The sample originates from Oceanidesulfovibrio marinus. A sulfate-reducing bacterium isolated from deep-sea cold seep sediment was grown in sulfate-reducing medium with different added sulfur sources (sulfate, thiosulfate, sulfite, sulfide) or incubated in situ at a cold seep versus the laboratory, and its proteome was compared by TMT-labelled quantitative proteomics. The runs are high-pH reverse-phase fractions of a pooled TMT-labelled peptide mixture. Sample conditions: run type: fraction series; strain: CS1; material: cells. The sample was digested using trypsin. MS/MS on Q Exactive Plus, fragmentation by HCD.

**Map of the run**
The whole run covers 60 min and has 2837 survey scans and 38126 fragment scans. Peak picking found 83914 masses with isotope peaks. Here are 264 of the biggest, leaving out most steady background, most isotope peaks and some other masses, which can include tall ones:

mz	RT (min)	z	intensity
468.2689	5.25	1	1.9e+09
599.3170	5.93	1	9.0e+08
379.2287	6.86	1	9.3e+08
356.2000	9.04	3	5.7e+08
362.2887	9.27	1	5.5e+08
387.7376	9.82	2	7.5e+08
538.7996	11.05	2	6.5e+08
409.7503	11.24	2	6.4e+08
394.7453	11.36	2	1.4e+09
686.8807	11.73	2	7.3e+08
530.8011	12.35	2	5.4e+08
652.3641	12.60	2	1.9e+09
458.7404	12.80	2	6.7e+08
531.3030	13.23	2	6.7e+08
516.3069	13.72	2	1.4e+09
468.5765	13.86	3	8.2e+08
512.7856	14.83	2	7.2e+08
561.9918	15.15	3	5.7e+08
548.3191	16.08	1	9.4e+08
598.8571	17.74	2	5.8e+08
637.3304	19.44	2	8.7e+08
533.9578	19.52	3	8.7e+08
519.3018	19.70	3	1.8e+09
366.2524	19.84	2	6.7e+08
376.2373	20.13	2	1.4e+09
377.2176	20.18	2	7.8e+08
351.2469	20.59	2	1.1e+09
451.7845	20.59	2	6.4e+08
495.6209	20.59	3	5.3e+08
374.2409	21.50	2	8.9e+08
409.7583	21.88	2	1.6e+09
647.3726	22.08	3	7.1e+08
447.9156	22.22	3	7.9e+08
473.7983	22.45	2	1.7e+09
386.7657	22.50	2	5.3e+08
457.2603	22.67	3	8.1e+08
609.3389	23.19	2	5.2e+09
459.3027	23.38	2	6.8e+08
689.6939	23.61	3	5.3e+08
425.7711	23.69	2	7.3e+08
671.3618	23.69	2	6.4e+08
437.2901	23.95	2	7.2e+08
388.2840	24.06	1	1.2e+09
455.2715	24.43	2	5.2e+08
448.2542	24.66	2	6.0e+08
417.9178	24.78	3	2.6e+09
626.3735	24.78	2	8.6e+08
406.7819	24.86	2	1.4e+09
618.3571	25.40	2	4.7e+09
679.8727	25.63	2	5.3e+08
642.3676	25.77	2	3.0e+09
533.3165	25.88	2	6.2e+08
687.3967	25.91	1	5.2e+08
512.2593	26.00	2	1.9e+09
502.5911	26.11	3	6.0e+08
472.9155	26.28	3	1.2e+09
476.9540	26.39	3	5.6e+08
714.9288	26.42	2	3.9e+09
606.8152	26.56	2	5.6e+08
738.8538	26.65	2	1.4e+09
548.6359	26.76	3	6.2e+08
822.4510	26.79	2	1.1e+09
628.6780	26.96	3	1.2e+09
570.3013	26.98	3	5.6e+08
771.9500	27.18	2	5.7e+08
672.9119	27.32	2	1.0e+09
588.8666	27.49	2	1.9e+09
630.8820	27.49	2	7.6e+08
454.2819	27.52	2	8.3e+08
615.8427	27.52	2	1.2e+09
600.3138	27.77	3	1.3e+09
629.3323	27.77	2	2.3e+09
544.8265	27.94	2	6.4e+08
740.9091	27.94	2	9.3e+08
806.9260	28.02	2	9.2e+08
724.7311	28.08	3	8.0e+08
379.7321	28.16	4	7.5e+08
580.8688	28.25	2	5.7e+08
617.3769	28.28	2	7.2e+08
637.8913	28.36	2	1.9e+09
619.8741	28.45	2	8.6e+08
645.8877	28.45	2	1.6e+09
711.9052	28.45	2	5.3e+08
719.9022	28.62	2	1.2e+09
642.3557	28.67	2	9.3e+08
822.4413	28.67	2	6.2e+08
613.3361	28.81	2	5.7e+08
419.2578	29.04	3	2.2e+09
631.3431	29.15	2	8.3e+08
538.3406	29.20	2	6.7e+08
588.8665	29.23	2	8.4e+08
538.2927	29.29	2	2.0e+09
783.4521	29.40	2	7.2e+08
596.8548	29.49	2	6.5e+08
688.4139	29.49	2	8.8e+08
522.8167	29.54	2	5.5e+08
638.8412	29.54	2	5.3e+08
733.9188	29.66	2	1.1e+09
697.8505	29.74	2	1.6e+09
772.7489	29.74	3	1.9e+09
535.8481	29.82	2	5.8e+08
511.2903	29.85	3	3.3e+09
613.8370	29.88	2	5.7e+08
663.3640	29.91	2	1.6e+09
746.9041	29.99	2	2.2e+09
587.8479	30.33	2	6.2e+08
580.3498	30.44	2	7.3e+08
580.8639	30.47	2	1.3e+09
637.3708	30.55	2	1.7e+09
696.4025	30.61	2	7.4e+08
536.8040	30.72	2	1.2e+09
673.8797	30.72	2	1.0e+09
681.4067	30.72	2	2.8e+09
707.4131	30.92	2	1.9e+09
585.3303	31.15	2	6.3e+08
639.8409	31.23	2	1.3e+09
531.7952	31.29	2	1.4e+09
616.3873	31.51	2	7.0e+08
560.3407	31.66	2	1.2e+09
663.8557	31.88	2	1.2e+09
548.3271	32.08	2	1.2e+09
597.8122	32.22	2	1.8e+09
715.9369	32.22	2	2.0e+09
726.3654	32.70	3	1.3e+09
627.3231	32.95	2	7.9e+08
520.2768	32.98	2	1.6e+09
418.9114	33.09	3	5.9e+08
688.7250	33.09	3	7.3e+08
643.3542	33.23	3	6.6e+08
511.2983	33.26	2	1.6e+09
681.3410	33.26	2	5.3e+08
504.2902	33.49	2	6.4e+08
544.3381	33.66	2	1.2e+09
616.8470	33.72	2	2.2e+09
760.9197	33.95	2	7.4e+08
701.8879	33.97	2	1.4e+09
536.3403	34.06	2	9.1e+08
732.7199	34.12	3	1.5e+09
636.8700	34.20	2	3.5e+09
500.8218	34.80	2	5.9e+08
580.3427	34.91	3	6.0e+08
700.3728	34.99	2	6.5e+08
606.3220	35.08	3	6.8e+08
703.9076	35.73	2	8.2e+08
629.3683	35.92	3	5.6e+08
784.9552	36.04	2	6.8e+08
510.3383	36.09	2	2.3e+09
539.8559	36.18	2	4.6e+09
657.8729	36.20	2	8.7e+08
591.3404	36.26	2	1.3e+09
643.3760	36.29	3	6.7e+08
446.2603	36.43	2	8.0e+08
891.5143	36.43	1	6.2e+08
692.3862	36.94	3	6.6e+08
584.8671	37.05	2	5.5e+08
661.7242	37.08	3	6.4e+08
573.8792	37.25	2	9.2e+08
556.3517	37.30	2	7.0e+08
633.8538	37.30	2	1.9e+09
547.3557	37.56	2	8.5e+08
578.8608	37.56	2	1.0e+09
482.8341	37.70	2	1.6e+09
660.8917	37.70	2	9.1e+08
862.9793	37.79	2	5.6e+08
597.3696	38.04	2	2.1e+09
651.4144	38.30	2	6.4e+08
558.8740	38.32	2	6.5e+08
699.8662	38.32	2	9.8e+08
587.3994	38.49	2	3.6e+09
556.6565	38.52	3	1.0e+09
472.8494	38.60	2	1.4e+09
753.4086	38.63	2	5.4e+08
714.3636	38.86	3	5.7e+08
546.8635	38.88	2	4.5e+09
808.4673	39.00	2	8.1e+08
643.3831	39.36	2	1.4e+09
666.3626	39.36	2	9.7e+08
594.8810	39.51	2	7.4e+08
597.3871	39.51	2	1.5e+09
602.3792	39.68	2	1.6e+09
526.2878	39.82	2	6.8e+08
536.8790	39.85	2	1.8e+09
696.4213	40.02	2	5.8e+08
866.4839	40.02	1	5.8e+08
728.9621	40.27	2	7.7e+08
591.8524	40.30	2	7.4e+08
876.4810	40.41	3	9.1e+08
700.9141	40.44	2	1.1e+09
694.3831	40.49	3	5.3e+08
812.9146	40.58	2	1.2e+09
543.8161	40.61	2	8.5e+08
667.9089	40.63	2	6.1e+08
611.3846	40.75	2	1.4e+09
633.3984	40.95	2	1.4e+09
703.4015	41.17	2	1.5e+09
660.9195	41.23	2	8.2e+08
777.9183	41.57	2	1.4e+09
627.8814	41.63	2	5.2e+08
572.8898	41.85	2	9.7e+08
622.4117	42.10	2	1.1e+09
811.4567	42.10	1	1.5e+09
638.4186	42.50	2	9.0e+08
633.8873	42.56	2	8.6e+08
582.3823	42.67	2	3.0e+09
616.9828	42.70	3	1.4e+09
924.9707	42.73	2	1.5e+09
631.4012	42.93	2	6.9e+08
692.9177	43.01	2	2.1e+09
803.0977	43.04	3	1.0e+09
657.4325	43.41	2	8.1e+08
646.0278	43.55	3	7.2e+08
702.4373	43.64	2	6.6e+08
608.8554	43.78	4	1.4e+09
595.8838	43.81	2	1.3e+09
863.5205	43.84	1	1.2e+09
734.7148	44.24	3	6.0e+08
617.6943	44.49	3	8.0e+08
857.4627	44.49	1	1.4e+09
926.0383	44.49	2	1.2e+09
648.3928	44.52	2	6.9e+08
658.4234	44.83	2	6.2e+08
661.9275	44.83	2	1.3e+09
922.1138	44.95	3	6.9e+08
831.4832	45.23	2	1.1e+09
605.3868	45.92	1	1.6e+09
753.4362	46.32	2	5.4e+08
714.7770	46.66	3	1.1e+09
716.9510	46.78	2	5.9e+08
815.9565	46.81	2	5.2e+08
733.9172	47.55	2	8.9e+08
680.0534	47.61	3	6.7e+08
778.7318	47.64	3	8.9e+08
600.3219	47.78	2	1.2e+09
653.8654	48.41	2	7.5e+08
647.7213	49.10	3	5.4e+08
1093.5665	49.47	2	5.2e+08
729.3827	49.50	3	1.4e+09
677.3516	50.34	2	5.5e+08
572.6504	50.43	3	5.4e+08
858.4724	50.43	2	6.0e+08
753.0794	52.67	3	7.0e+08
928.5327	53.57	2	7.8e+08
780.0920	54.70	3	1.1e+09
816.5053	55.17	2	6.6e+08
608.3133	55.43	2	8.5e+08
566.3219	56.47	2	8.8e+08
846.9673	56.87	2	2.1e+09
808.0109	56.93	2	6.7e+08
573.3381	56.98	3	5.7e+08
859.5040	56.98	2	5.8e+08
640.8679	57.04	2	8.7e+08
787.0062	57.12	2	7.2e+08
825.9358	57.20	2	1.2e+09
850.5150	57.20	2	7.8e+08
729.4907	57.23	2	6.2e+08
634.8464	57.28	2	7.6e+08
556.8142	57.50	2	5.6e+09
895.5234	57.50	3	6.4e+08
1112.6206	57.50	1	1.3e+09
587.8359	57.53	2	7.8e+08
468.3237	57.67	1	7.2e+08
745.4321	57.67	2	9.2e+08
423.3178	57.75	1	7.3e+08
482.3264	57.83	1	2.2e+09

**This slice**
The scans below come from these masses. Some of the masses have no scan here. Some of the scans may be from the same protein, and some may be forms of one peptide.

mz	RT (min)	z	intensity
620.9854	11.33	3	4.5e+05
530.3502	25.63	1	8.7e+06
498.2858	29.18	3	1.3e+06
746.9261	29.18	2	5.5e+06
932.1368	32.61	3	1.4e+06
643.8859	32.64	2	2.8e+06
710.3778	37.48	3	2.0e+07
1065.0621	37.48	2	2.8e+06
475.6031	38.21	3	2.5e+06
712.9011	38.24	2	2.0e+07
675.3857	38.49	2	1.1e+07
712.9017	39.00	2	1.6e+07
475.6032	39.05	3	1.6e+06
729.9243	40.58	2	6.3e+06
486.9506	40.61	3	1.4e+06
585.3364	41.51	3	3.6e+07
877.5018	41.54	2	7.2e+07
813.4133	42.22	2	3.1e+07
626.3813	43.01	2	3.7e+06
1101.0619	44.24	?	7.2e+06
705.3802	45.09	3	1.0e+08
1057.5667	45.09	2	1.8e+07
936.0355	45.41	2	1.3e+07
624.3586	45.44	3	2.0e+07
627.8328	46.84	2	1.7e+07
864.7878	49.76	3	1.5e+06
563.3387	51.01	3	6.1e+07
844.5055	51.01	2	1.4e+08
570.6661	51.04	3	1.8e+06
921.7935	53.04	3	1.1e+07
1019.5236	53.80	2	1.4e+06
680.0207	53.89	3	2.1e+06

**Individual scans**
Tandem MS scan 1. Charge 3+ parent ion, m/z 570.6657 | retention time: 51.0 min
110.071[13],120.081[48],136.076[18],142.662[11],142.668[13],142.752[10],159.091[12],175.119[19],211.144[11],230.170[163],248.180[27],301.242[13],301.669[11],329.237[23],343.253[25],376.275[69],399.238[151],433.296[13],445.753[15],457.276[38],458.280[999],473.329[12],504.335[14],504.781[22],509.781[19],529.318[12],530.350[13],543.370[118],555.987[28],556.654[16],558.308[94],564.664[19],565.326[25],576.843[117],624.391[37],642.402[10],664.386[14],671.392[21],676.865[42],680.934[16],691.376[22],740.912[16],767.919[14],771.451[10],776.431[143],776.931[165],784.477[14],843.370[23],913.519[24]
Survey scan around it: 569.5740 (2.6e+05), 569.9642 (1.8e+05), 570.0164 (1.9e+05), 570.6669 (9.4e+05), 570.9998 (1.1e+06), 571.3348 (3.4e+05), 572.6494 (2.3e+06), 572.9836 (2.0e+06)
Proposed peptides: unknown

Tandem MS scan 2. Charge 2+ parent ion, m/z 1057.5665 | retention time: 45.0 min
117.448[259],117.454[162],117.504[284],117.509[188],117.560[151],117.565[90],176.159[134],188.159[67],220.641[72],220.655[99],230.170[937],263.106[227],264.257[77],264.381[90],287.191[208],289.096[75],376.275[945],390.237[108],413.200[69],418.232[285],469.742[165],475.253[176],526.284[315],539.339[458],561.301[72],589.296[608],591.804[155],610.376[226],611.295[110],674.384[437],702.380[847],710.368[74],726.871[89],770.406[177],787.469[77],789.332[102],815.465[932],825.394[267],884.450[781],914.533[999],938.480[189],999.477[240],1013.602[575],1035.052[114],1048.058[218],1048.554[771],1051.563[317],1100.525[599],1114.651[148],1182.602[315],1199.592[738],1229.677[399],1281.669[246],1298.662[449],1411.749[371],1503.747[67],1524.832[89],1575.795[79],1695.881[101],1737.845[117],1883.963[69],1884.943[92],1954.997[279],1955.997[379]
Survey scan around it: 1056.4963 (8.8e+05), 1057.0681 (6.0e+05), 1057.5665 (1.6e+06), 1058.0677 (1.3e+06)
Proposed peptides:
  (tmt)-GMGNILVVTDNC(cam)AYK(tmt) isolated at M+1 99%
Source protein: Alcohol dehydrogenase (DQK91_04400, A0A6P1ZLB7)
Fragment matches:
m/z 230.170: intact tag
m/z 287.191: b_1
m/z 376.275: y_1
m/z 390.237: a_2
m/z 418.232: b_2
m/z 475.253: b_3
m/z 539.339: y_2
m/z 561.301: a_4
m/z 589.296: b_4
m/z 610.376: y_3
m/z 674.384: a_5
m/z 702.380: b_5
m/z 770.406: y_4
m/z 787.469: a_6
m/z 815.465: b_6
m/z 884.450: y_5
m/z 914.533: b_7
m/z 999.477: y_6
m/z 1013.602: b_8
m/z 1048.058: prec-H2O++
m/z 1048.554: prec-NH3++
m/z 1100.525: y_7
m/z 1114.651: b_9
m/z 1199.592: y_8
m/z 1229.677: b_10
m/z 1298.662: y_9
m/z 1411.749: y_10
m/z 1503.747: b_12
m/z 1524.832: y_11
m/z 1695.881: y_13
m/z 1737.845: b_14

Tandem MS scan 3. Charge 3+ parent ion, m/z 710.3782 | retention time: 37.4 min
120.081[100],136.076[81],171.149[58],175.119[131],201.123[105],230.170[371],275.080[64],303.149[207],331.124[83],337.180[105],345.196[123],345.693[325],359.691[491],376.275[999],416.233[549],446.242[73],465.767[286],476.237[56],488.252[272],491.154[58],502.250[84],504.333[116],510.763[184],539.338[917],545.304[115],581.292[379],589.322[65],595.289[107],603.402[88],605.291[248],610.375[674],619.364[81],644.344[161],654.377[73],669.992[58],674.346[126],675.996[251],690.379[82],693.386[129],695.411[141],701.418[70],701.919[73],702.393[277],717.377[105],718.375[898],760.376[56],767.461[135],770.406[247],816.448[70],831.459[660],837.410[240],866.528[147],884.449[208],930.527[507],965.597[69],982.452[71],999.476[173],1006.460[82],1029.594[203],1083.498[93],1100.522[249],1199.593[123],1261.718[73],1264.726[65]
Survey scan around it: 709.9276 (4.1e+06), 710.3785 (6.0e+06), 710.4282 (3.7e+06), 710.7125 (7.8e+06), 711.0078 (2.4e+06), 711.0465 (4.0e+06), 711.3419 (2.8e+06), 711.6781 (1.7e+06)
Proposed peptides:
  (tmt)-GM(ox)GNILVVTDNC(cam)AYK(tmt) 99%
Source protein: Alcohol dehydrogenase (DQK91_04400, A0A6P1ZLB7)
Fragment matches:
m/z 136.076: imm. Y
m/z 201.123: internal-VT
m/z 230.170: intact tag
m/z 275.080: internal-NC(cam)
m/z 331.124: internal-TDN
m/z 376.275: y_1
m/z 491.154: internal-TDNC(cam)
m/z 539.338: y_2
m/z 605.291: b_4
m/z 610.375: y_3
m/z 654.377: b_5-CH4SO
m/z 690.379: a_5
m/z 718.375: b_5
m/z 767.461: b_6-CH4SO
m/z 770.406: y_4
m/z 831.459: b_6
m/z 866.528: b_7-CH4SO
m/z 884.449: y_5
m/z 930.527: b_7
m/z 965.597: b_8-CH4SO
m/z 982.452: y_6-NH3
m/z 999.476: y_6
m/z 1029.594: b_8
m/z 1083.498: y_7-NH3
m/z 1100.522: y_7
m/z 1199.593: y_8
Apparently also in the isolation window: (tmt)-DMLQVVQK(tmt) (2+), giving b_2 476.237, y_2 504.333, b_3 589.322, y_3 603.402, b_4 717.377, b_5 816.448

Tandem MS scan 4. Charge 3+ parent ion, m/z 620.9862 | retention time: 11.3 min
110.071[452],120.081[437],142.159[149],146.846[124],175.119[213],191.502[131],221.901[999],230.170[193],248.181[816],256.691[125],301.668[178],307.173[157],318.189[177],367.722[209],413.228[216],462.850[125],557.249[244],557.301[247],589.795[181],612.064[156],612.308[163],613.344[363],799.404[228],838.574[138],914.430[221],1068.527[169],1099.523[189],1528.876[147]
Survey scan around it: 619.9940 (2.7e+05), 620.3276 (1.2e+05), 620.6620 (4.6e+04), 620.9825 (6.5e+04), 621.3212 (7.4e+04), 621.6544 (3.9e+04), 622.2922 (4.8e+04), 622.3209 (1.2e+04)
Proposed peptides:
  (tmt)-FASQVGQDGETVHTR 90%
Source protein: Precorrin-2 C(20)-methyltransferase (cobI, A0ABX6NEV3)
Fragment matches:
m/z 110.071: imm. H
m/z 120.081: imm. F
m/z 175.119: y_1
m/z 230.170: intact tag
m/z 307.173: y_5++
m/z 413.228: y_3
m/z 613.344: y_5
m/z 799.404: y_7
m/z 914.430: y_8
m/z 1099.523: y_10

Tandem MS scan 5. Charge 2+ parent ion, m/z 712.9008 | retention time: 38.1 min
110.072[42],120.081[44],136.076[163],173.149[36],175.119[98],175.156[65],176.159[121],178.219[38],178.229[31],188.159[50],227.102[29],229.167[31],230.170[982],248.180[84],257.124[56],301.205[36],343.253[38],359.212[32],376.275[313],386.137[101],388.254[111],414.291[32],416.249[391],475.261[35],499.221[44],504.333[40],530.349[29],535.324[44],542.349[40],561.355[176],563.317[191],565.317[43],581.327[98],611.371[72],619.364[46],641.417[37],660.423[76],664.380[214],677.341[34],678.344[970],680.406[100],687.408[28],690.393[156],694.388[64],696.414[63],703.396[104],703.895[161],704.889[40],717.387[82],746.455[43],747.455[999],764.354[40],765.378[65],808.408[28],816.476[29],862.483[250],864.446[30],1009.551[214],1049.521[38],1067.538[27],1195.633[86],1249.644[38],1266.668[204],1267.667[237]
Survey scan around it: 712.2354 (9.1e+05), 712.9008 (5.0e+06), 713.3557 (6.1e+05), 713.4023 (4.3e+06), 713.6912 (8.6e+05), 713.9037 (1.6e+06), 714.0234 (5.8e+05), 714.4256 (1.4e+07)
Proposed peptides:
  (tmt)-WFN(deam)SVGQK(tmt) 99%
Source protein: Alcohol dehydrogenase (DQK91_04400, A0A6P1ZLB7)
Fragment matches:
m/z 120.081: imm. F
m/z 230.170: intact tag
m/z 376.275: y_1
m/z 388.254: a_1
m/z 416.249: b_1
m/z 504.333: y_2
m/z 535.324: a_2
m/z 561.355: y_3
m/z 563.317: b_2
m/z 660.423: y_4
m/z 678.344: b_3
m/z 703.895: prec-H2O++
m/z 747.455: y_5
m/z 765.378: b_4
m/z 862.483: y_6
m/z 864.446: b_5
m/z 1009.551: y_7
m/z 1049.521: b_7

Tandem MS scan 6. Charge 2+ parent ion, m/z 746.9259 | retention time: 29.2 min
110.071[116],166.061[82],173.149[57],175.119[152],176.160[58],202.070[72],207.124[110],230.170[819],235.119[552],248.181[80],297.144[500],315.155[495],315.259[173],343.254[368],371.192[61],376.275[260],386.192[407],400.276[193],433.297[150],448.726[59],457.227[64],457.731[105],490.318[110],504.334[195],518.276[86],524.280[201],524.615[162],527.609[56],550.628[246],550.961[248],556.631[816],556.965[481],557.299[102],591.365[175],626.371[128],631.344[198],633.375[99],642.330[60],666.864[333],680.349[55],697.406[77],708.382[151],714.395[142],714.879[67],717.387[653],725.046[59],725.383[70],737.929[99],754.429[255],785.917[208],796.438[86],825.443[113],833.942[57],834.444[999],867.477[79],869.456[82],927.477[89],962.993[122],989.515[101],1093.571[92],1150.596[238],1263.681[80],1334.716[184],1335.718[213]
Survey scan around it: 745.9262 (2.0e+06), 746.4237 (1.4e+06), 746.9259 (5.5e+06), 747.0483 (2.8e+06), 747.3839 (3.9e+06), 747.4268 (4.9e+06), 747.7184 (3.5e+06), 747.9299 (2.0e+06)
Proposed peptides:
  (tmt)-LGPEAYEAGK(tmt) 99%
Source protein: TatD family deoxyribonuclease (E8L03_17085, A0ABX6NLF5)
Fragment matches:
m/z 230.170: intact tag
m/z 315.259: a_1
m/z 343.254: b_1
m/z 376.275: y_1
m/z 400.276: b_2
m/z 433.297: y_2
m/z 504.334: y_3
m/z 626.371: b_4
m/z 633.375: y_4
m/z 697.406: b_5
m/z 796.438: y_5
m/z 867.477: y_6
m/z 989.515: b_7
m/z 1093.571: y_8
m/z 1150.596: y_9

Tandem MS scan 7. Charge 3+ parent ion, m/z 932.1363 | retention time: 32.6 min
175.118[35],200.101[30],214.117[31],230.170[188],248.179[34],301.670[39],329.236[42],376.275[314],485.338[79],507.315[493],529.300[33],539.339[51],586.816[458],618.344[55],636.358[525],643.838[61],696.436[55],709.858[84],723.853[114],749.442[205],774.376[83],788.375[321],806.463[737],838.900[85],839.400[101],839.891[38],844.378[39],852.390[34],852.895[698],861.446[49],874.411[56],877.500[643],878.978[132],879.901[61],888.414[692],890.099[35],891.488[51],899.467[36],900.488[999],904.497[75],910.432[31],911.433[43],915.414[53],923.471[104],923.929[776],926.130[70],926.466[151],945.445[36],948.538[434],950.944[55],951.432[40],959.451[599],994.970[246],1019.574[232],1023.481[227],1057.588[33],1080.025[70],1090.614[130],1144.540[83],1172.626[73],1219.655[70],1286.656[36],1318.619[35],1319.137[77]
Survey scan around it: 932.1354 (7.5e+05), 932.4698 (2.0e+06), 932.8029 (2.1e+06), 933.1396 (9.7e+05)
Proposed peptides:
  (tmt)-VRPNPTYDNC(cam)EEAAAAGLEMK(tmt) 99%
Source protein: Alcohol dehydrogenase (DQK91_04400, A0A6P1ZLB7)
Fragment matches:
m/z 200.101: internal-AAG
m/z 214.117: internal-AAA
m/z 230.170: intact tag
m/z 329.236: b_1
m/z 376.275: y_1
m/z 485.338: b_2
m/z 507.315: y_2
m/z 529.300: b_7++
m/z 586.816: b_8++
m/z 618.344: y_3-H2O
m/z 636.358: y_3
m/z 643.838: b_9++
m/z 696.436: b_4
m/z 723.853: b_10++
m/z 749.442: y_4
m/z 788.375: b_11++
m/z 806.463: y_5
m/z 844.378: b_12-NH3++
m/z 852.895: b_12++
m/z 877.500: y_6
m/z 879.901: b_13-NH3++
m/z 888.414: b_13++
m/z 915.414: b_14-NH3++
m/z 923.929: b_14++
m/z 926.130: prec-H2O+++
m/z 926.466: prec-NH3+++
m/z 948.538: y_7
m/z 959.451: b_15++
m/z 994.970: b_16++
m/z 1019.574: y_8
m/z 1023.481: b_17++
m/z 1080.025: b_18++
m/z 1090.614: y_9
m/z 1144.540: b_19++
m/z 1172.626: b_8
m/z 1219.655: y_10
m/z 1286.656: b_9

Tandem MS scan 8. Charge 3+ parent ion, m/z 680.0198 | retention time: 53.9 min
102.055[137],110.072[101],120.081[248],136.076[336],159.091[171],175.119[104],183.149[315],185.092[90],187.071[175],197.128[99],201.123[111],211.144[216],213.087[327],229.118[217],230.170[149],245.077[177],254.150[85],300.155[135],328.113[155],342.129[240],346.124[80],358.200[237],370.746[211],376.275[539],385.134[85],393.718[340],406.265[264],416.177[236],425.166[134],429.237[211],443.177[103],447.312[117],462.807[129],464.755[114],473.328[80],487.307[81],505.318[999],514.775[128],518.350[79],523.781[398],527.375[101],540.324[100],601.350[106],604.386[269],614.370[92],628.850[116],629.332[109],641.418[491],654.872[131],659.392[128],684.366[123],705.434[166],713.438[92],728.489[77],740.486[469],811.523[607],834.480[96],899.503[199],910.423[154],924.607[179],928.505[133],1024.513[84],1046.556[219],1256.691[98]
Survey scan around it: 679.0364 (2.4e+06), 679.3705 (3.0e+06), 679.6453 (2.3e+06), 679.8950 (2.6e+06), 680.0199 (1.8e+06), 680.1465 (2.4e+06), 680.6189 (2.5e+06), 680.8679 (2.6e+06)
Proposed peptides:
  (tmt)-ATAQNAAAYFGITLPDNA 60%
Source protein: TatD family deoxyribonuclease (E8L03_17085, A0ABX6NLF5), if the peptide is right
Fragment matches:
m/z 120.081: imm. F
m/z 136.076: imm. Y
m/z 187.071: y_2-NH3
m/z 230.170: intact tag
m/z 416.177: y_4
m/z 601.350: b_4
m/z 928.505: b_8

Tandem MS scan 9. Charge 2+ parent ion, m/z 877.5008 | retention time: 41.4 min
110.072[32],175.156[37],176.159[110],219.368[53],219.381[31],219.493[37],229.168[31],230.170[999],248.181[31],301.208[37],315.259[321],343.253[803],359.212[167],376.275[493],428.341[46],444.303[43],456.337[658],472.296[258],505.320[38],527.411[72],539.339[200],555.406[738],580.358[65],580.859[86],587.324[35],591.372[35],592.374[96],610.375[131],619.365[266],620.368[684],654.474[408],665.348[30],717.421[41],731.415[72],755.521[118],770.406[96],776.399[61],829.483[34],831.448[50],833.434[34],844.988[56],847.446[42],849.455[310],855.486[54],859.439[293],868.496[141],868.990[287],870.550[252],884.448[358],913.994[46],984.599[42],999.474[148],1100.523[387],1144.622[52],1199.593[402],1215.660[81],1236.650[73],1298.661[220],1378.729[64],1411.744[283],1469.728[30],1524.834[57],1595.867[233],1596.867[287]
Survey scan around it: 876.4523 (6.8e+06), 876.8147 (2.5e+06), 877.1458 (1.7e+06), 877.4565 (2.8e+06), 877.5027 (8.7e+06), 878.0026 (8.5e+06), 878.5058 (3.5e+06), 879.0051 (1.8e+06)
Against scan 3, this peptide measures about 375.13 Da lighter. Recurring here: that scan's y_1, y_2, y_3, y_4, y_5, y_6, y_7 and y_8. Moved by the same mass: scan 3's b_5 to 343.253 (b_1 here), b_6 to 456.337 (b_2 here), b_7 to 555.406 (b_3 here), b_8 to 654.474 (b_4 here).
Proposed peptides:
  (tmt)-ILVVTDNC(cam)AYK(tmt) 99%
Source protein: Alcohol dehydrogenase (DQK91_04400, A0A6P1ZLB7)
Fragment matches:
m/z 230.170: intact tag
m/z 315.259: a_1
m/z 343.253: b_1
m/z 376.275: y_1
m/z 428.341: a_2
m/z 456.337: b_2
m/z 527.411: a_3
m/z 539.339: y_2
m/z 555.406: b_3
m/z 610.375: y_3
m/z 654.474: b_4
m/z 755.521: b_5
m/z 770.406: y_4
m/z 868.496: prec-H2O++
m/z 868.990: prec-NH3++
m/z 870.550: b_6
m/z 884.448: y_5
m/z 984.599: b_7
m/z 999.474: y_6
m/z 1100.523: y_7
m/z 1144.622: b_8
m/z 1199.593: y_8
m/z 1215.660: b_9
m/z 1298.661: y_9
m/z 1378.729: b_10
m/z 1411.744: y_10

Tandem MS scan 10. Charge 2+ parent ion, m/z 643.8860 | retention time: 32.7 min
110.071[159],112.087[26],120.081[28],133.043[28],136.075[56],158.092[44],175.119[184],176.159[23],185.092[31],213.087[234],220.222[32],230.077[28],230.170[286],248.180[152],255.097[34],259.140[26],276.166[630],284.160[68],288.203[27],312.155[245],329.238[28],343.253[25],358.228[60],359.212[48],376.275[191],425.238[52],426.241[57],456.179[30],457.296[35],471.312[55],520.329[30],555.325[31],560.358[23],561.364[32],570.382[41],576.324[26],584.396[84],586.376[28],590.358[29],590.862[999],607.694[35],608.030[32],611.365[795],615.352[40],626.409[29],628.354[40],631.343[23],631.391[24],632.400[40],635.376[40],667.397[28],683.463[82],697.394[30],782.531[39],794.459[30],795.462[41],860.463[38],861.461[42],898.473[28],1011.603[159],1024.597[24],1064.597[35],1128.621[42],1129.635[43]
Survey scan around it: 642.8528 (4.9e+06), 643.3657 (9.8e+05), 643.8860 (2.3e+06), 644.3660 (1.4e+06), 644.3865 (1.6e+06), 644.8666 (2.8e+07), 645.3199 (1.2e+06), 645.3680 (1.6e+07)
Proposed peptides:
  (tmt)-GALLVVNDTR 99%
Source protein: S-adenosylmethionine:tRNA ribosyltransferase-isomerase (queA, A0A6P1ZJU4)
Fragment matches:
m/z 112.087: imm. R-NH3
m/z 158.092: y_1-NH3
m/z 175.119: y_1
m/z 230.170: intact tag
m/z 259.140: y_2-NH3
m/z 276.166: y_2
m/z 358.228: b_2
m/z 471.312: b_3
m/z 584.396: b_4
m/z 635.376: prec-NH3++
m/z 683.463: b_5
m/z 782.531: b_6
m/z 1011.603: b_8

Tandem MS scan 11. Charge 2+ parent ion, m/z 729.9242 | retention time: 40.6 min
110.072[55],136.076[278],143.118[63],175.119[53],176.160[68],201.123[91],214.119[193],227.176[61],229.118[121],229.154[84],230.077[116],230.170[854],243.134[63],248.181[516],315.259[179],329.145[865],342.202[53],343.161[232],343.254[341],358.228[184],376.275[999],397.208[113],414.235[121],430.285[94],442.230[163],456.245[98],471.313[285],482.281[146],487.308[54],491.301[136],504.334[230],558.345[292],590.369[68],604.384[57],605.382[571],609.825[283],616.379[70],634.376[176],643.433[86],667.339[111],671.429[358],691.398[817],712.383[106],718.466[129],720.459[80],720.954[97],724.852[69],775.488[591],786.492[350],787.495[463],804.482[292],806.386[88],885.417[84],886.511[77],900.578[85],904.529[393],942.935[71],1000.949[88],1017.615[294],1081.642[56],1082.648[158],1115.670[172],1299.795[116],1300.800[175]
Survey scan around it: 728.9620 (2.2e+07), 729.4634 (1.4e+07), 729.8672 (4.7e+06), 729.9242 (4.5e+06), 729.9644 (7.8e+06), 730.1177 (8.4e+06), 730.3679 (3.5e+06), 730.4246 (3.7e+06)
Proposed peptides:
  VNDILEGLTQK(tmt) 99%
Source protein: Alcohol dehydrogenase (DQK91_04400, A0A6P1ZLB7)
Fragment matches:
m/z 214.119: b_2
m/z 230.170: intact tag
m/z 329.145: b_3
m/z 342.202: internal-DIL
m/z 343.161: internal-NDI
m/z 376.275: y_1
m/z 414.235: a_4
m/z 442.230: b_4
m/z 456.245: internal-NDIL
m/z 487.308: y_2-NH3
m/z 504.334: y_2
m/z 605.382: y_3
m/z 718.466: y_4
m/z 775.488: y_5
m/z 886.511: y_6-H2O
m/z 904.529: y_6
m/z 1017.615: y_7

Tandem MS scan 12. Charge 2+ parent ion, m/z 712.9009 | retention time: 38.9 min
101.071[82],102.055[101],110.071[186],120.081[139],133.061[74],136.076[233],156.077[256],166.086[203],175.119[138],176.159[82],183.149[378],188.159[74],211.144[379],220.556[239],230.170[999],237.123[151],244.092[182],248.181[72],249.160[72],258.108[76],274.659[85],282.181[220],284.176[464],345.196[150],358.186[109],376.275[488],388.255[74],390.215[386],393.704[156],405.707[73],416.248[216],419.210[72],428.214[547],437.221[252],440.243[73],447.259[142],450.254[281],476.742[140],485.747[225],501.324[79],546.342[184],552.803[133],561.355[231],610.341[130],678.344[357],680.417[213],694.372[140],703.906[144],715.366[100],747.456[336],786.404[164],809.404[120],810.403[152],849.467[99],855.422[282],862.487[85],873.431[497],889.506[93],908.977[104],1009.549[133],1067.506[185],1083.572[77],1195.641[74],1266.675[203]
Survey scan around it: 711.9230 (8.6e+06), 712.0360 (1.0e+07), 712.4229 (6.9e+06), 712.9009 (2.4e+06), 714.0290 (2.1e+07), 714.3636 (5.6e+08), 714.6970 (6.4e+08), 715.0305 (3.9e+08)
The same precursor as scan 5. Recurring here: scan 5's b_1, b_3, y_1, y_3, y_5, y_6 and y_7.
Proposed peptides:
  (tmt)-WFN(deam)SVGQK(tmt) 99%
Source protein: Alcohol dehydrogenase (DQK91_04400, A0A6P1ZLB7)
Fragment matches:
m/z 101.071: imm. Q
m/z 120.081: imm. F
m/z 230.170: intact tag
m/z 376.275: y_1
m/z 388.255: a_1
m/z 416.248: b_1
m/z 561.355: y_3
m/z 678.344: b_3
m/z 747.456: y_5
m/z 862.487: y_6
m/z 1009.549: y_7

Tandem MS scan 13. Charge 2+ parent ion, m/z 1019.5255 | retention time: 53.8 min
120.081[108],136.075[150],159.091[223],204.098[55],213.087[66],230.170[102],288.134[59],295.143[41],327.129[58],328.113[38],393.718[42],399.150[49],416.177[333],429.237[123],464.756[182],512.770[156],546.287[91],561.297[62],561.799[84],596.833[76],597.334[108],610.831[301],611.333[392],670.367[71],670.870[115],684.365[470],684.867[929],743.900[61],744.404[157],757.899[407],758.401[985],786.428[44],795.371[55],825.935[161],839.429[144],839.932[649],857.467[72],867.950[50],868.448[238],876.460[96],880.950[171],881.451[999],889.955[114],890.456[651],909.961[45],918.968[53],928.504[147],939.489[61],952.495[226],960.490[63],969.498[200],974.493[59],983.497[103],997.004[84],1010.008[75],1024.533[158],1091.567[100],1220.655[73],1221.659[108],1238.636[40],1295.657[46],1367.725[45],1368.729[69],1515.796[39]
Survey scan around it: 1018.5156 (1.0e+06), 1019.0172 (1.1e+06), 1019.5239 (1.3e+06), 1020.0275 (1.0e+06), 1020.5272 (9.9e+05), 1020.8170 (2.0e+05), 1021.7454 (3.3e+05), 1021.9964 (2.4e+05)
Proposed peptides:
  (tmt)-ATAQNAAAYFGITLPDNA 90%
Source protein: TatD family deoxyribonuclease (E8L03_17085, A0ABX6NLF5)
Fragment matches:
m/z 120.081: imm. F
m/z 136.075: imm. Y
m/z 204.098: y_2
m/z 230.170: intact tag
m/z 399.150: y_4-NH3
m/z 416.177: y_4
m/z 786.428: b_6
m/z 857.467: b_7
m/z 928.504: b_8
m/z 1091.567: b_9
m/z 1238.636: b_10
m/z 1295.657: b_11

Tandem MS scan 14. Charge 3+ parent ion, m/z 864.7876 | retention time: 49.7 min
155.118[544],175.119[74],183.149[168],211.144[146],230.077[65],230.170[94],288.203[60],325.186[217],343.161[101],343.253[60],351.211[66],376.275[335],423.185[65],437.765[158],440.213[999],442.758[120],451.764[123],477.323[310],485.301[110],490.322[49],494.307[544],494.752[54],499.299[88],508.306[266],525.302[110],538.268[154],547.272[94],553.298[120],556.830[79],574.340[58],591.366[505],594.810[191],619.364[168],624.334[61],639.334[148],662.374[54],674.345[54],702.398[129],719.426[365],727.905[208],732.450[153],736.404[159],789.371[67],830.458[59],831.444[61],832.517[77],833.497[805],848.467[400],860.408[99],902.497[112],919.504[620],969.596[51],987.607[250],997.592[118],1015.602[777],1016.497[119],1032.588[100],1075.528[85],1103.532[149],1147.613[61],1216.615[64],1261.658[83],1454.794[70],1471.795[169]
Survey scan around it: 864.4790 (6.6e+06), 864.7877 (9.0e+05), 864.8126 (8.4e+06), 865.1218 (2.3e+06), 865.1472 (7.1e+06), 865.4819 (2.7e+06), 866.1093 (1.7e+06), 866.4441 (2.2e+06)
Proposed peptides:
  (tmt)-TM(ox)LAAGSESLAVLSGVADEEQLR 90%
Source protein: Precorrin-2 C(20)-methyltransferase (cobI, A0ABX6NEV3)
Fragment matches:
m/z 175.119: y_1
m/z 230.170: intact tag
m/z 288.203: y_2
m/z 662.374: b_4
m/z 674.345: y_5
m/z 789.371: y_6
m/z 860.408: y_7
m/z 1016.497: y_9
m/z 1075.528: b_9-H2O
m/z 1103.532: y_10
m/z 1216.615: y_11
m/z 1471.795: b_13-H2O

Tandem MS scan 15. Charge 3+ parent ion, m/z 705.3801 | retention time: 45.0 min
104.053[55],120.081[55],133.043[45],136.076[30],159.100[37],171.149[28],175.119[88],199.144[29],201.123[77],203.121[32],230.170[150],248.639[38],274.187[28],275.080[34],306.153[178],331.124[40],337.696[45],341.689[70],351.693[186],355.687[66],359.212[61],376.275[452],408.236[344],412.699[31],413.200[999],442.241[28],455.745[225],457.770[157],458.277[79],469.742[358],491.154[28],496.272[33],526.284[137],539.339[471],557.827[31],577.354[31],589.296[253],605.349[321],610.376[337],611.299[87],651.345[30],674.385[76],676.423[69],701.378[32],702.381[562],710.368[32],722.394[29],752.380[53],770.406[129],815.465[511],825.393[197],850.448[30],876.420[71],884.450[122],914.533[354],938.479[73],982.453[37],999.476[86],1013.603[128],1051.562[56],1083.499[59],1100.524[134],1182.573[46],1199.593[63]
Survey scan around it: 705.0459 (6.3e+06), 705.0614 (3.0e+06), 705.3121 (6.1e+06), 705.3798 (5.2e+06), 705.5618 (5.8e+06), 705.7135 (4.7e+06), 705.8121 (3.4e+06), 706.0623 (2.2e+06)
Proposed peptides:
  (tmt)-GMGNILVVTDNC(cam)AYK(tmt) isolated at M+1 99%
Source protein: Alcohol dehydrogenase (DQK91_04400, A0A6P1ZLB7)
Fragment matches:
m/z 104.053: imm. M
m/z 133.043: imm. C(cam)
m/z 136.076: imm. Y
m/z 171.149: internal-VV-CO
m/z 199.144: internal-VV
m/z 201.123: internal-VT
m/z 230.170: intact tag
m/z 275.080: internal-NC(cam)
m/z 331.124: internal-TDN
m/z 376.275: y_1
m/z 491.154: internal-TDNC(cam)
m/z 539.339: y_2
m/z 589.296: b_4
m/z 610.376: y_3
m/z 674.385: a_5
m/z 702.381: b_5
m/z 770.406: y_4
m/z 815.465: b_6
m/z 884.450: y_5
m/z 914.533: b_7
m/z 982.453: y_6-NH3
m/z 999.476: y_6
m/z 1013.603: b_8
m/z 1083.499: y_7-NH3
m/z 1100.524: y_7
m/z 1182.573: y_8-NH3
m/z 1199.593: y_8

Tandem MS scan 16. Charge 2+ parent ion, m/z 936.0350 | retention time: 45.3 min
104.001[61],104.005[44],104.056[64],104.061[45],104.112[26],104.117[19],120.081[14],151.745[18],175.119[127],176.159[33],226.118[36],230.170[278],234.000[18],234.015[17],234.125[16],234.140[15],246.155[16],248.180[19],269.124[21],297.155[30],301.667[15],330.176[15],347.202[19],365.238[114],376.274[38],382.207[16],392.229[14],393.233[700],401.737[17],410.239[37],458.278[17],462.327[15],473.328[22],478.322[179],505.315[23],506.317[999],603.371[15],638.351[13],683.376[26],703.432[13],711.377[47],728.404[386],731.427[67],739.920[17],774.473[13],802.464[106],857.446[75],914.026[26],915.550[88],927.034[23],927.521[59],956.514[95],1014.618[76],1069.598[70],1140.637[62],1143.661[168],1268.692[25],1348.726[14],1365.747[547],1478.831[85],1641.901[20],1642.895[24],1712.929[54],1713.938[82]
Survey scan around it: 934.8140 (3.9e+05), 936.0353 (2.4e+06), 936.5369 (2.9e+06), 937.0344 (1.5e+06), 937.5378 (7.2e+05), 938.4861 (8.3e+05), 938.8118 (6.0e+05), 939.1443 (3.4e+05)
Proposed peptides:
  (tmt)-YLPQAIVEPGNLTAR 99%
Source protein: Alcohol dehydrogenase (DQK91_04400, A0A6P1ZLB7)
Fragment matches:
m/z 175.119: y_1
m/z 226.118: internal-PQ
m/z 230.170: intact tag
m/z 246.155: y_2
m/z 269.124: internal-PGN
m/z 297.155: internal-PQA
m/z 330.176: y_3-NH3
m/z 347.202: y_3
m/z 365.238: a_1
m/z 382.207: internal-PGNL
m/z 393.233: b_1
m/z 410.239: internal-LPQA
m/z 478.322: a_2
m/z 506.317: b_2
m/z 603.371: b_3
m/z 638.351: internal-PQAIVE
m/z 683.376: y_13++
m/z 703.432: a_4
m/z 711.377: y_7-NH3
m/z 728.404: y_7
m/z 731.427: b_4
m/z 739.920: y_14++
m/z 774.473: a_5
m/z 802.464: b_5
m/z 857.446: y_8
m/z 915.550: b_6
m/z 927.034: prec-H2O++
m/z 927.521: prec-NH3++
m/z 956.514: y_9
m/z 1014.618: b_7
m/z 1069.598: y_10
m/z 1140.637: y_11
m/z 1143.661: b_8
m/z 1268.692: y_12
m/z 1348.726: y_13-NH3
m/z 1365.747: y_13
m/z 1478.831: y_14

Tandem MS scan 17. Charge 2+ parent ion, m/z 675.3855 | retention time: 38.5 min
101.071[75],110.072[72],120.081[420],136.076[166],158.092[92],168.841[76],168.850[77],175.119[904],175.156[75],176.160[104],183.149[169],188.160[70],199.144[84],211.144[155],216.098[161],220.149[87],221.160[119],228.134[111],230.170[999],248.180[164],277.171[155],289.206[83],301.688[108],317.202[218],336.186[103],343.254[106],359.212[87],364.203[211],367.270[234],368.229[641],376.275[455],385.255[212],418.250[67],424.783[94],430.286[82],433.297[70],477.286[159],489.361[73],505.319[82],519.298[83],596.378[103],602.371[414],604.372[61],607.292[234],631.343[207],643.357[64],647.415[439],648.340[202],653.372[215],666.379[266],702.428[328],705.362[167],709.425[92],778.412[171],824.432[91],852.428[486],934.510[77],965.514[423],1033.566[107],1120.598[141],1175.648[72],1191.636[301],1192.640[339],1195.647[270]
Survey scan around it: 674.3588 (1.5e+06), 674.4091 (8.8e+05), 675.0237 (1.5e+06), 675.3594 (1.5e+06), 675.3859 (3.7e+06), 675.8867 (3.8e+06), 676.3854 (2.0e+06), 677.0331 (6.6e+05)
Proposed peptides:
  (tmt)-STTEGFLPLR 99%
Source protein: PLP-dependent aminotransferase family protein (E8L03_04630, A0ABX6NES7)
Fragment matches:
m/z 120.081: imm. F
m/z 158.092: y_1-NH3
m/z 175.119: y_1
m/z 230.170: intact tag
m/z 289.206: a_1
m/z 317.202: b_1
m/z 368.229: y_3-NH3
m/z 385.255: y_3
m/z 418.250: b_2
m/z 519.298: b_3
m/z 648.340: b_4
m/z 666.379: prec-H2O++
m/z 702.428: y_6
m/z 705.362: b_5
m/z 824.432: a_6
m/z 852.428: b_6
m/z 965.514: b_7
m/z 1033.566: y_9
m/z 1175.648: b_9

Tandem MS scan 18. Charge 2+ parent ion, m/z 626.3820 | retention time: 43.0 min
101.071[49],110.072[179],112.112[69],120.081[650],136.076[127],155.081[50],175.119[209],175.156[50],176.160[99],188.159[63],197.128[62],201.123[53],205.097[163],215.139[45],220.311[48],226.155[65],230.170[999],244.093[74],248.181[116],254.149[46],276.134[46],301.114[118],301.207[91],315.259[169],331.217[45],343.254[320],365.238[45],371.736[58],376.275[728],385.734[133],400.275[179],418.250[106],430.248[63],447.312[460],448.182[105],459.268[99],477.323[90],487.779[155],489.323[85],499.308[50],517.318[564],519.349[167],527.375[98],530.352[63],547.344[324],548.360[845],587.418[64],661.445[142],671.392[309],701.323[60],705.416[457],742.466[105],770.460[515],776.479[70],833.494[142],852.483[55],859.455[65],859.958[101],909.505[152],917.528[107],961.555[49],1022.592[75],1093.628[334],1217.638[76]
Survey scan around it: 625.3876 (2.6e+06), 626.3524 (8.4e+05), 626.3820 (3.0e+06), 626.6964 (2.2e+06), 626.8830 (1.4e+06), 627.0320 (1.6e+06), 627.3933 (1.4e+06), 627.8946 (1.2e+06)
Proposed peptides:
  (tmt)-LGFPMTK(tmt) 98%
Source protein: Precorrin-2 C(20)-methyltransferase (cobI, A0ABX6NEV3)
Fragment matches:
m/z 120.081: imm. F
m/z 230.170: intact tag
m/z 315.259: a_1
m/z 343.254: b_1
m/z 376.275: y_1
m/z 400.275: b_2
m/z 477.323: y_2
m/z 519.349: a_3
m/z 547.344: b_3
m/z 705.416: y_4
m/z 852.483: y_5
m/z 909.505: y_6
Apparently also in the isolation window: (tmt)-TSVPGVFGAGDITAK(tmt) (3+), giving b_2 418.250, y_2 447.312, b_3 517.318, y_3 548.360, y_4 661.445, b_5 671.392, b_6 770.460, y_6 833.494, b_7 917.528, y_8 961.555, b_11 1217.638

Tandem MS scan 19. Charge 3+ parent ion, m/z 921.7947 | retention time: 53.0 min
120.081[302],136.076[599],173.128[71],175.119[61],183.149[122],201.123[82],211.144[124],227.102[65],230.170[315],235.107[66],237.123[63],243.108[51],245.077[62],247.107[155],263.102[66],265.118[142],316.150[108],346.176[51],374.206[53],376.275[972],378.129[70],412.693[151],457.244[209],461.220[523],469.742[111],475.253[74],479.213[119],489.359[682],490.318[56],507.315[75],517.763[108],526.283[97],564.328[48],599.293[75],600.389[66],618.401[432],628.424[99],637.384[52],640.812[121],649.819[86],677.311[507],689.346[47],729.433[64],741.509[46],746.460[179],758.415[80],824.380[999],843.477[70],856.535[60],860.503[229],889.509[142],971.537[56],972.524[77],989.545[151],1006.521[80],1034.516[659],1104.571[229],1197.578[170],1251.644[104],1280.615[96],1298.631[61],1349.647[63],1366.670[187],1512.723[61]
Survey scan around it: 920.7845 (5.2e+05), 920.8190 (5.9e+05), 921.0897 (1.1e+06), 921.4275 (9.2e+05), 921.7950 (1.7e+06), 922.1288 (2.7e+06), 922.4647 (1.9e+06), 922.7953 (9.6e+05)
Proposed peptides:
  (tmt)-NMSDFPIYTVDFDENQELK(tmt) 99%
Source protein: Thioredoxin (DQK91_05305, A0A6P1ZKG0)
Fragment matches:
m/z 120.081: imm. F
m/z 136.076: imm. Y
m/z 173.128: internal-TV-CO
m/z 183.149: internal-PI-CO
m/z 201.123: internal-TV
m/z 211.144: internal-PI
m/z 230.170: intact tag
m/z 235.107: internal-DF-CO
m/z 237.123: internal-YT-CO
m/z 243.108: internal-NQ
m/z 245.077: internal-DE
m/z 247.107: internal-YT-H2O
m/z 263.102: internal-DF
m/z 265.118: internal-YT
m/z 316.150: internal-TVD
m/z 374.206: internal-PIY
m/z 376.275: y_1
m/z 378.129: internal-DFD
m/z 457.244: b_2-H2O
m/z 475.253: b_2
m/z 479.213: internal-YTVD
m/z 489.359: y_2
m/z 600.389: y_3-H2O
m/z 618.401: y_3
m/z 677.311: b_4
m/z 689.346: internal-PIYTVD
m/z 729.433: y_4-NH3
m/z 746.460: y_4
m/z 824.380: b_5
m/z 843.477: y_5-NH3
m/z 860.503: y_5
m/z 971.537: y_6-H2O
m/z 972.524: y_6-NH3
m/z 989.545: y_6
m/z 1006.521: a_7
m/z 1034.516: b_7
m/z 1104.571: y_7
m/z 1197.578: b_8
m/z 1251.644: y_8
m/z 1280.615: b_9-H2O
m/z 1298.631: b_9
m/z 1349.647: y_9-NH3
m/z 1366.670: y_9
m/z 1512.723: b_11

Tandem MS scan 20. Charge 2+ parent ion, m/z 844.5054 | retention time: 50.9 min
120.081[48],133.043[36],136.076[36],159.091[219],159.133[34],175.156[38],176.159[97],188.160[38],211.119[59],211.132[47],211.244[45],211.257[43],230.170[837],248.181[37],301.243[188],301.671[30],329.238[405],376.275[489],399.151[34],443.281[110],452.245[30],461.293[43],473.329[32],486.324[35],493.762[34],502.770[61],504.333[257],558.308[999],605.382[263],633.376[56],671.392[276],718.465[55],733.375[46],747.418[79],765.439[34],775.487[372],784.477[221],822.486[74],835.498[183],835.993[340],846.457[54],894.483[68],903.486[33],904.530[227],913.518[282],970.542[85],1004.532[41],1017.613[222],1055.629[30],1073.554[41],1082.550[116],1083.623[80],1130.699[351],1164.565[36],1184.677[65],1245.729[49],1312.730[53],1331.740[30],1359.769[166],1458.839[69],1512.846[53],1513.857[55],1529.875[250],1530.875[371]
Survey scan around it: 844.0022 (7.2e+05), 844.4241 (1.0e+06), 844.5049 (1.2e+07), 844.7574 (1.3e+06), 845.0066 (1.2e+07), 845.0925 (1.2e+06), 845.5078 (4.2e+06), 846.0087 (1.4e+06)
Compared with scan 11, the neutral mass is about 229.16 Da heavier. Recurring here: scan 11's y_1, y_2, y_3, y_4, y_5, y_6 and y_7. Shifted by that mass: that scan's b_2 to 443.281, b_3 to 558.308, b_4 to 671.392.
Proposed peptides:
  (tmt)-VNDILEGLTQK(tmt) 99%
Source protein: Alcohol dehydrogenase (DQK91_04400, A0A6P1ZLB7)
Fragment matches:
m/z 230.170: intact tag
m/z 301.243: a_1
m/z 329.238: b_1
m/z 376.275: y_1
m/z 443.281: b_2
m/z 486.324: y_2-H2O
m/z 504.333: y_2
m/z 558.308: b_3
m/z 605.382: y_3
m/z 671.392: b_4
m/z 718.465: y_4
m/z 775.487: y_5
m/z 784.477: b_5
m/z 835.498: prec-H2O++
m/z 835.993: prec-NH3++
m/z 904.530: y_6
m/z 913.518: b_6
m/z 970.542: b_7
m/z 1017.613: y_7
m/z 1055.629: a_8
m/z 1083.623: b_8
m/z 1130.699: y_8
m/z 1184.677: b_9
m/z 1245.729: y_9
m/z 1312.730: b_10
m/z 1359.769: y_10
Apparently also in the isolation window: (tmt)-AVEM(ox)GLGTC(cam)WVGMFNEQK(tmt) (3+), giving y_3 633.376, b_5 733.375, y_4 747.418, b_6 846.457, y_5 894.483, b_7 903.486, b_8 1004.532, y_7 1082.550, b_9 1164.565

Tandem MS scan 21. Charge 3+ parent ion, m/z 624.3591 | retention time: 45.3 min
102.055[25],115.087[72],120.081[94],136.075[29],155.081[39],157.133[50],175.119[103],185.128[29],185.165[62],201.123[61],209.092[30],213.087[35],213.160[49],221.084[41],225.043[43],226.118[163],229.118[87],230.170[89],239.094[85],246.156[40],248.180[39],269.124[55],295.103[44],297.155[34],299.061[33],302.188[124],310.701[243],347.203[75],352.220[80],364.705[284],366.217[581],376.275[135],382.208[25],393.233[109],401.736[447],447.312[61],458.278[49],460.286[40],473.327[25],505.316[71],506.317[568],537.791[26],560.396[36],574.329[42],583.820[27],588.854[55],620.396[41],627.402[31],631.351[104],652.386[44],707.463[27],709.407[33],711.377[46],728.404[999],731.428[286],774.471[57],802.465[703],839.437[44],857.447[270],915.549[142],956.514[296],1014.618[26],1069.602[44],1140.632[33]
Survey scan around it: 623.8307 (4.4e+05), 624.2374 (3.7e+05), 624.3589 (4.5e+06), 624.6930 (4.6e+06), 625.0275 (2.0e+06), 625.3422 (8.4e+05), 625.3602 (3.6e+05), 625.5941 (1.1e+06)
Same neutral mass as scan 16, at another charge and at about the same time. The peaks in common include that scan's y_1, y_2, y_3, y_7, y_8, y_9, y_10 and y_11.
Proposed peptides:
  (tmt)-YLPQAIVEPGNLTAR 99%
Source protein: Alcohol dehydrogenase (DQK91_04400, A0A6P1ZLB7)
Fragment matches:
m/z 102.055: imm. E
m/z 136.075: imm. Y
m/z 155.081: internal-PG
m/z 157.133: internal-AI-CO
m/z 175.119: y_1
m/z 185.128: internal-AI
m/z 185.165: internal-IV-CO
m/z 201.123: internal-VE-CO
m/z 213.160: internal-IV
m/z 226.118: internal-PQ
m/z 229.118: internal-VE
m/z 230.170: intact tag
m/z 246.156: y_2
m/z 269.124: internal-PGN
m/z 297.155: internal-PQA
m/z 347.203: y_3
m/z 364.705: y_7++
m/z 382.208: internal-PGNL
m/z 393.233: b_1
m/z 460.286: y_4
m/z 506.317: b_2
m/z 574.329: y_5
m/z 631.351: y_6
m/z 711.377: y_7-NH3
m/z 728.404: y_7
m/z 731.428: b_4
m/z 774.471: a_5
m/z 802.465: b_5
m/z 839.437: y_8-H2O
m/z 857.447: y_8
m/z 915.549: b_6
m/z 956.514: y_9
m/z 1014.618: b_7
m/z 1069.602: y_10
m/z 1140.632: y_11

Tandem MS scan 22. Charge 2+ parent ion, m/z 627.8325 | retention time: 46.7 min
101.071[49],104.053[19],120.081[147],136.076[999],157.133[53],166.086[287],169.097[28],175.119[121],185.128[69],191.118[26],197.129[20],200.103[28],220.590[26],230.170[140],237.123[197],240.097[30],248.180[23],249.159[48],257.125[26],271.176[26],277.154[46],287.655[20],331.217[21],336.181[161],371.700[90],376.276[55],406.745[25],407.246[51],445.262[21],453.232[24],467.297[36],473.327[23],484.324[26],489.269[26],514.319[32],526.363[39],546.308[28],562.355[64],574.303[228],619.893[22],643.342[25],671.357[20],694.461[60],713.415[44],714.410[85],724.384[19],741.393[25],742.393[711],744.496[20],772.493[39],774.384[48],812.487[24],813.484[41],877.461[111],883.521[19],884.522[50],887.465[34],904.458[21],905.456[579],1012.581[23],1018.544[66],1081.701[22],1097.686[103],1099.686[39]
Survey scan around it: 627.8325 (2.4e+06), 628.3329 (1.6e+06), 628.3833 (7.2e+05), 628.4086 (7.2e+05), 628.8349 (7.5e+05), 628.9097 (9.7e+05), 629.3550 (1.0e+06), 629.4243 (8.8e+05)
Proposed peptides:
  (tmt)-TNEPAYLAF 99%
Source protein: TatD family deoxyribonuclease (E8L03_17085, A0ABX6NLF5)
Fragment matches:
m/z 120.081: imm. F
m/z 136.076: imm. Y
m/z 157.133: internal-LA-CO
m/z 166.086: y_1
m/z 169.097: internal-PA
m/z 185.128: internal-LA
m/z 230.170: intact tag
m/z 237.123: y_2
m/z 249.159: internal-YL-CO
m/z 277.154: internal-YL
m/z 331.217: b_1
m/z 445.262: b_2
m/z 546.308: a_3
m/z 574.303: b_3
m/z 671.357: b_4
m/z 724.384: b_5-H2O
m/z 742.393: b_5
m/z 877.461: a_6
m/z 905.456: b_6
m/z 1018.544: b_7

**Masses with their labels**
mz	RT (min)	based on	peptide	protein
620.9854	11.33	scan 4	(tmt)-FASQVGQDGETVHTR	cobI
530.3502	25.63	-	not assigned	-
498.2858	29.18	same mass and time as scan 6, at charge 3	(tmt)-LGPEAYEAGK(tmt)	TatD family deoxyribonuclease (A0ABX6NLF5)
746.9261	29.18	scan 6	(tmt)-LGPEAYEAGK(tmt)	TatD family deoxyribonuclease (A0ABX6NLF5)
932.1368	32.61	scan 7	(tmt)-VRPNPTYDNC(cam)EEAAAAGLEMK(tmt)	Alcohol dehydrogenase (A0A6P1ZLB7)
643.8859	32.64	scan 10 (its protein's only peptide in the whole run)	(tmt)-GALLVVNDTR	queA (rests on one peptide)
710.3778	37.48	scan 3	(tmt)-GM(ox)GNILVVTDNC(cam)AYK(tmt)	Alcohol dehydrogenase (A0A6P1ZLB7)
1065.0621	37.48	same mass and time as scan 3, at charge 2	(tmt)-GM(ox)GNILVVTDNC(cam)AYK(tmt)	Alcohol dehydrogenase (A0A6P1ZLB7)
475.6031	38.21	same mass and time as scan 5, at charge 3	(tmt)-WFN(deam)SVGQK(tmt)	Alcohol dehydrogenase (A0A6P1ZLB7)
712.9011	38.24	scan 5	(tmt)-WFN(deam)SVGQK(tmt)	Alcohol dehydrogenase (A0A6P1ZLB7)
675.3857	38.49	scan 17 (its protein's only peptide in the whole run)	(tmt)-STTEGFLPLR	PLP-dependent aminotransferase family protein (A0ABX6NES7) (rests on one peptide)
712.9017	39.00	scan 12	(tmt)-WFN(deam)SVGQK(tmt)	Alcohol dehydrogenase (A0A6P1ZLB7)
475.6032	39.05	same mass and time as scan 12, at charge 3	(tmt)-WFN(deam)SVGQK(tmt)	Alcohol dehydrogenase (A0A6P1ZLB7)
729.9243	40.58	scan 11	VNDILEGLTQK(tmt)	Alcohol dehydrogenase (A0A6P1ZLB7)
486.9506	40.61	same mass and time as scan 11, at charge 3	VNDILEGLTQK(tmt)	Alcohol dehydrogenase (A0A6P1ZLB7)
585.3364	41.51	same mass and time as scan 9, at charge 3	(tmt)-ILVVTDNC(cam)AYK(tmt)	Alcohol dehydrogenase (A0A6P1ZLB7)
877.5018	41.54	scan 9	(tmt)-ILVVTDNC(cam)AYK(tmt)	Alcohol dehydrogenase (A0A6P1ZLB7)
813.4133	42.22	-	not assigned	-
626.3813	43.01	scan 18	(tmt)-LGFPMTK(tmt)	cobI
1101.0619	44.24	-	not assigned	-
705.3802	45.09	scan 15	(tmt)-GMGNILVVTDNC(cam)AYK(tmt) isolated at M+1	Alcohol dehydrogenase (A0A6P1ZLB7)
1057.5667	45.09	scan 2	(tmt)-GMGNILVVTDNC(cam)AYK(tmt) isolated at M+1	Alcohol dehydrogenase (A0A6P1ZLB7)
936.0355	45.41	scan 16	(tmt)-YLPQAIVEPGNLTAR	Alcohol dehydrogenase (A0A6P1ZLB7)
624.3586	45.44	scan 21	(tmt)-YLPQAIVEPGNLTAR	Alcohol dehydrogenase (A0A6P1ZLB7)
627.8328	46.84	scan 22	(tmt)-TNEPAYLAF	TatD family deoxyribonuclease (A0ABX6NLF5)
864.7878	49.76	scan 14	(tmt)-TM(ox)LAAGSESLAVLSGVADEEQLR	cobI
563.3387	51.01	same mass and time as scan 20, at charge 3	(tmt)-VNDILEGLTQK(tmt)	Alcohol dehydrogenase (A0A6P1ZLB7)
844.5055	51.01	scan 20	(tmt)-VNDILEGLTQK(tmt)	Alcohol dehydrogenase (A0A6P1ZLB7)
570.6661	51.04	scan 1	not assigned	-
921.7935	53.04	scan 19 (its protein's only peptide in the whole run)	(tmt)-NMSDFPIYTVDFDENQELK(tmt)	Thioredoxin (A0A6P1ZKG0) (rests on one peptide)
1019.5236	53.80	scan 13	(tmt)-ATAQNAAAYFGITLPDNA	TatD family deoxyribonuclease (A0ABX6NLF5)
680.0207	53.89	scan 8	(tmt)-ATAQNAAAYFGITLPDNA (uncertain)	TatD family deoxyribonuclease (A0ABX6NLF5), if the peptide is right

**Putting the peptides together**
- Scans 2, 3, 5, 7, 9, 11, 12, 15, 16, 20 and 21: 6 peptides of Alcohol dehydrogenase (DQK91_04400, A0A6P1ZLB7). These scans cover residues 33-58, 83-103, 241-255 and 344-351 of its 400 residues.
- Scans 4, 14 and 18: 3 peptides of Precorrin-2 C(20)-methyltransferase (cobI, A0ABX6NEV3). These scans cover residues 63-69, 143-165 and 201-215 of its 236 residues.
- Scans 6, 13 and 22: 3 peptides of TatD family deoxyribonuclease (E8L03_17085, A0ABX6NLF5). These scans cover residues 58-67, 237-245 and 264-281 of its 281 residues. Scan 8 may belong here too.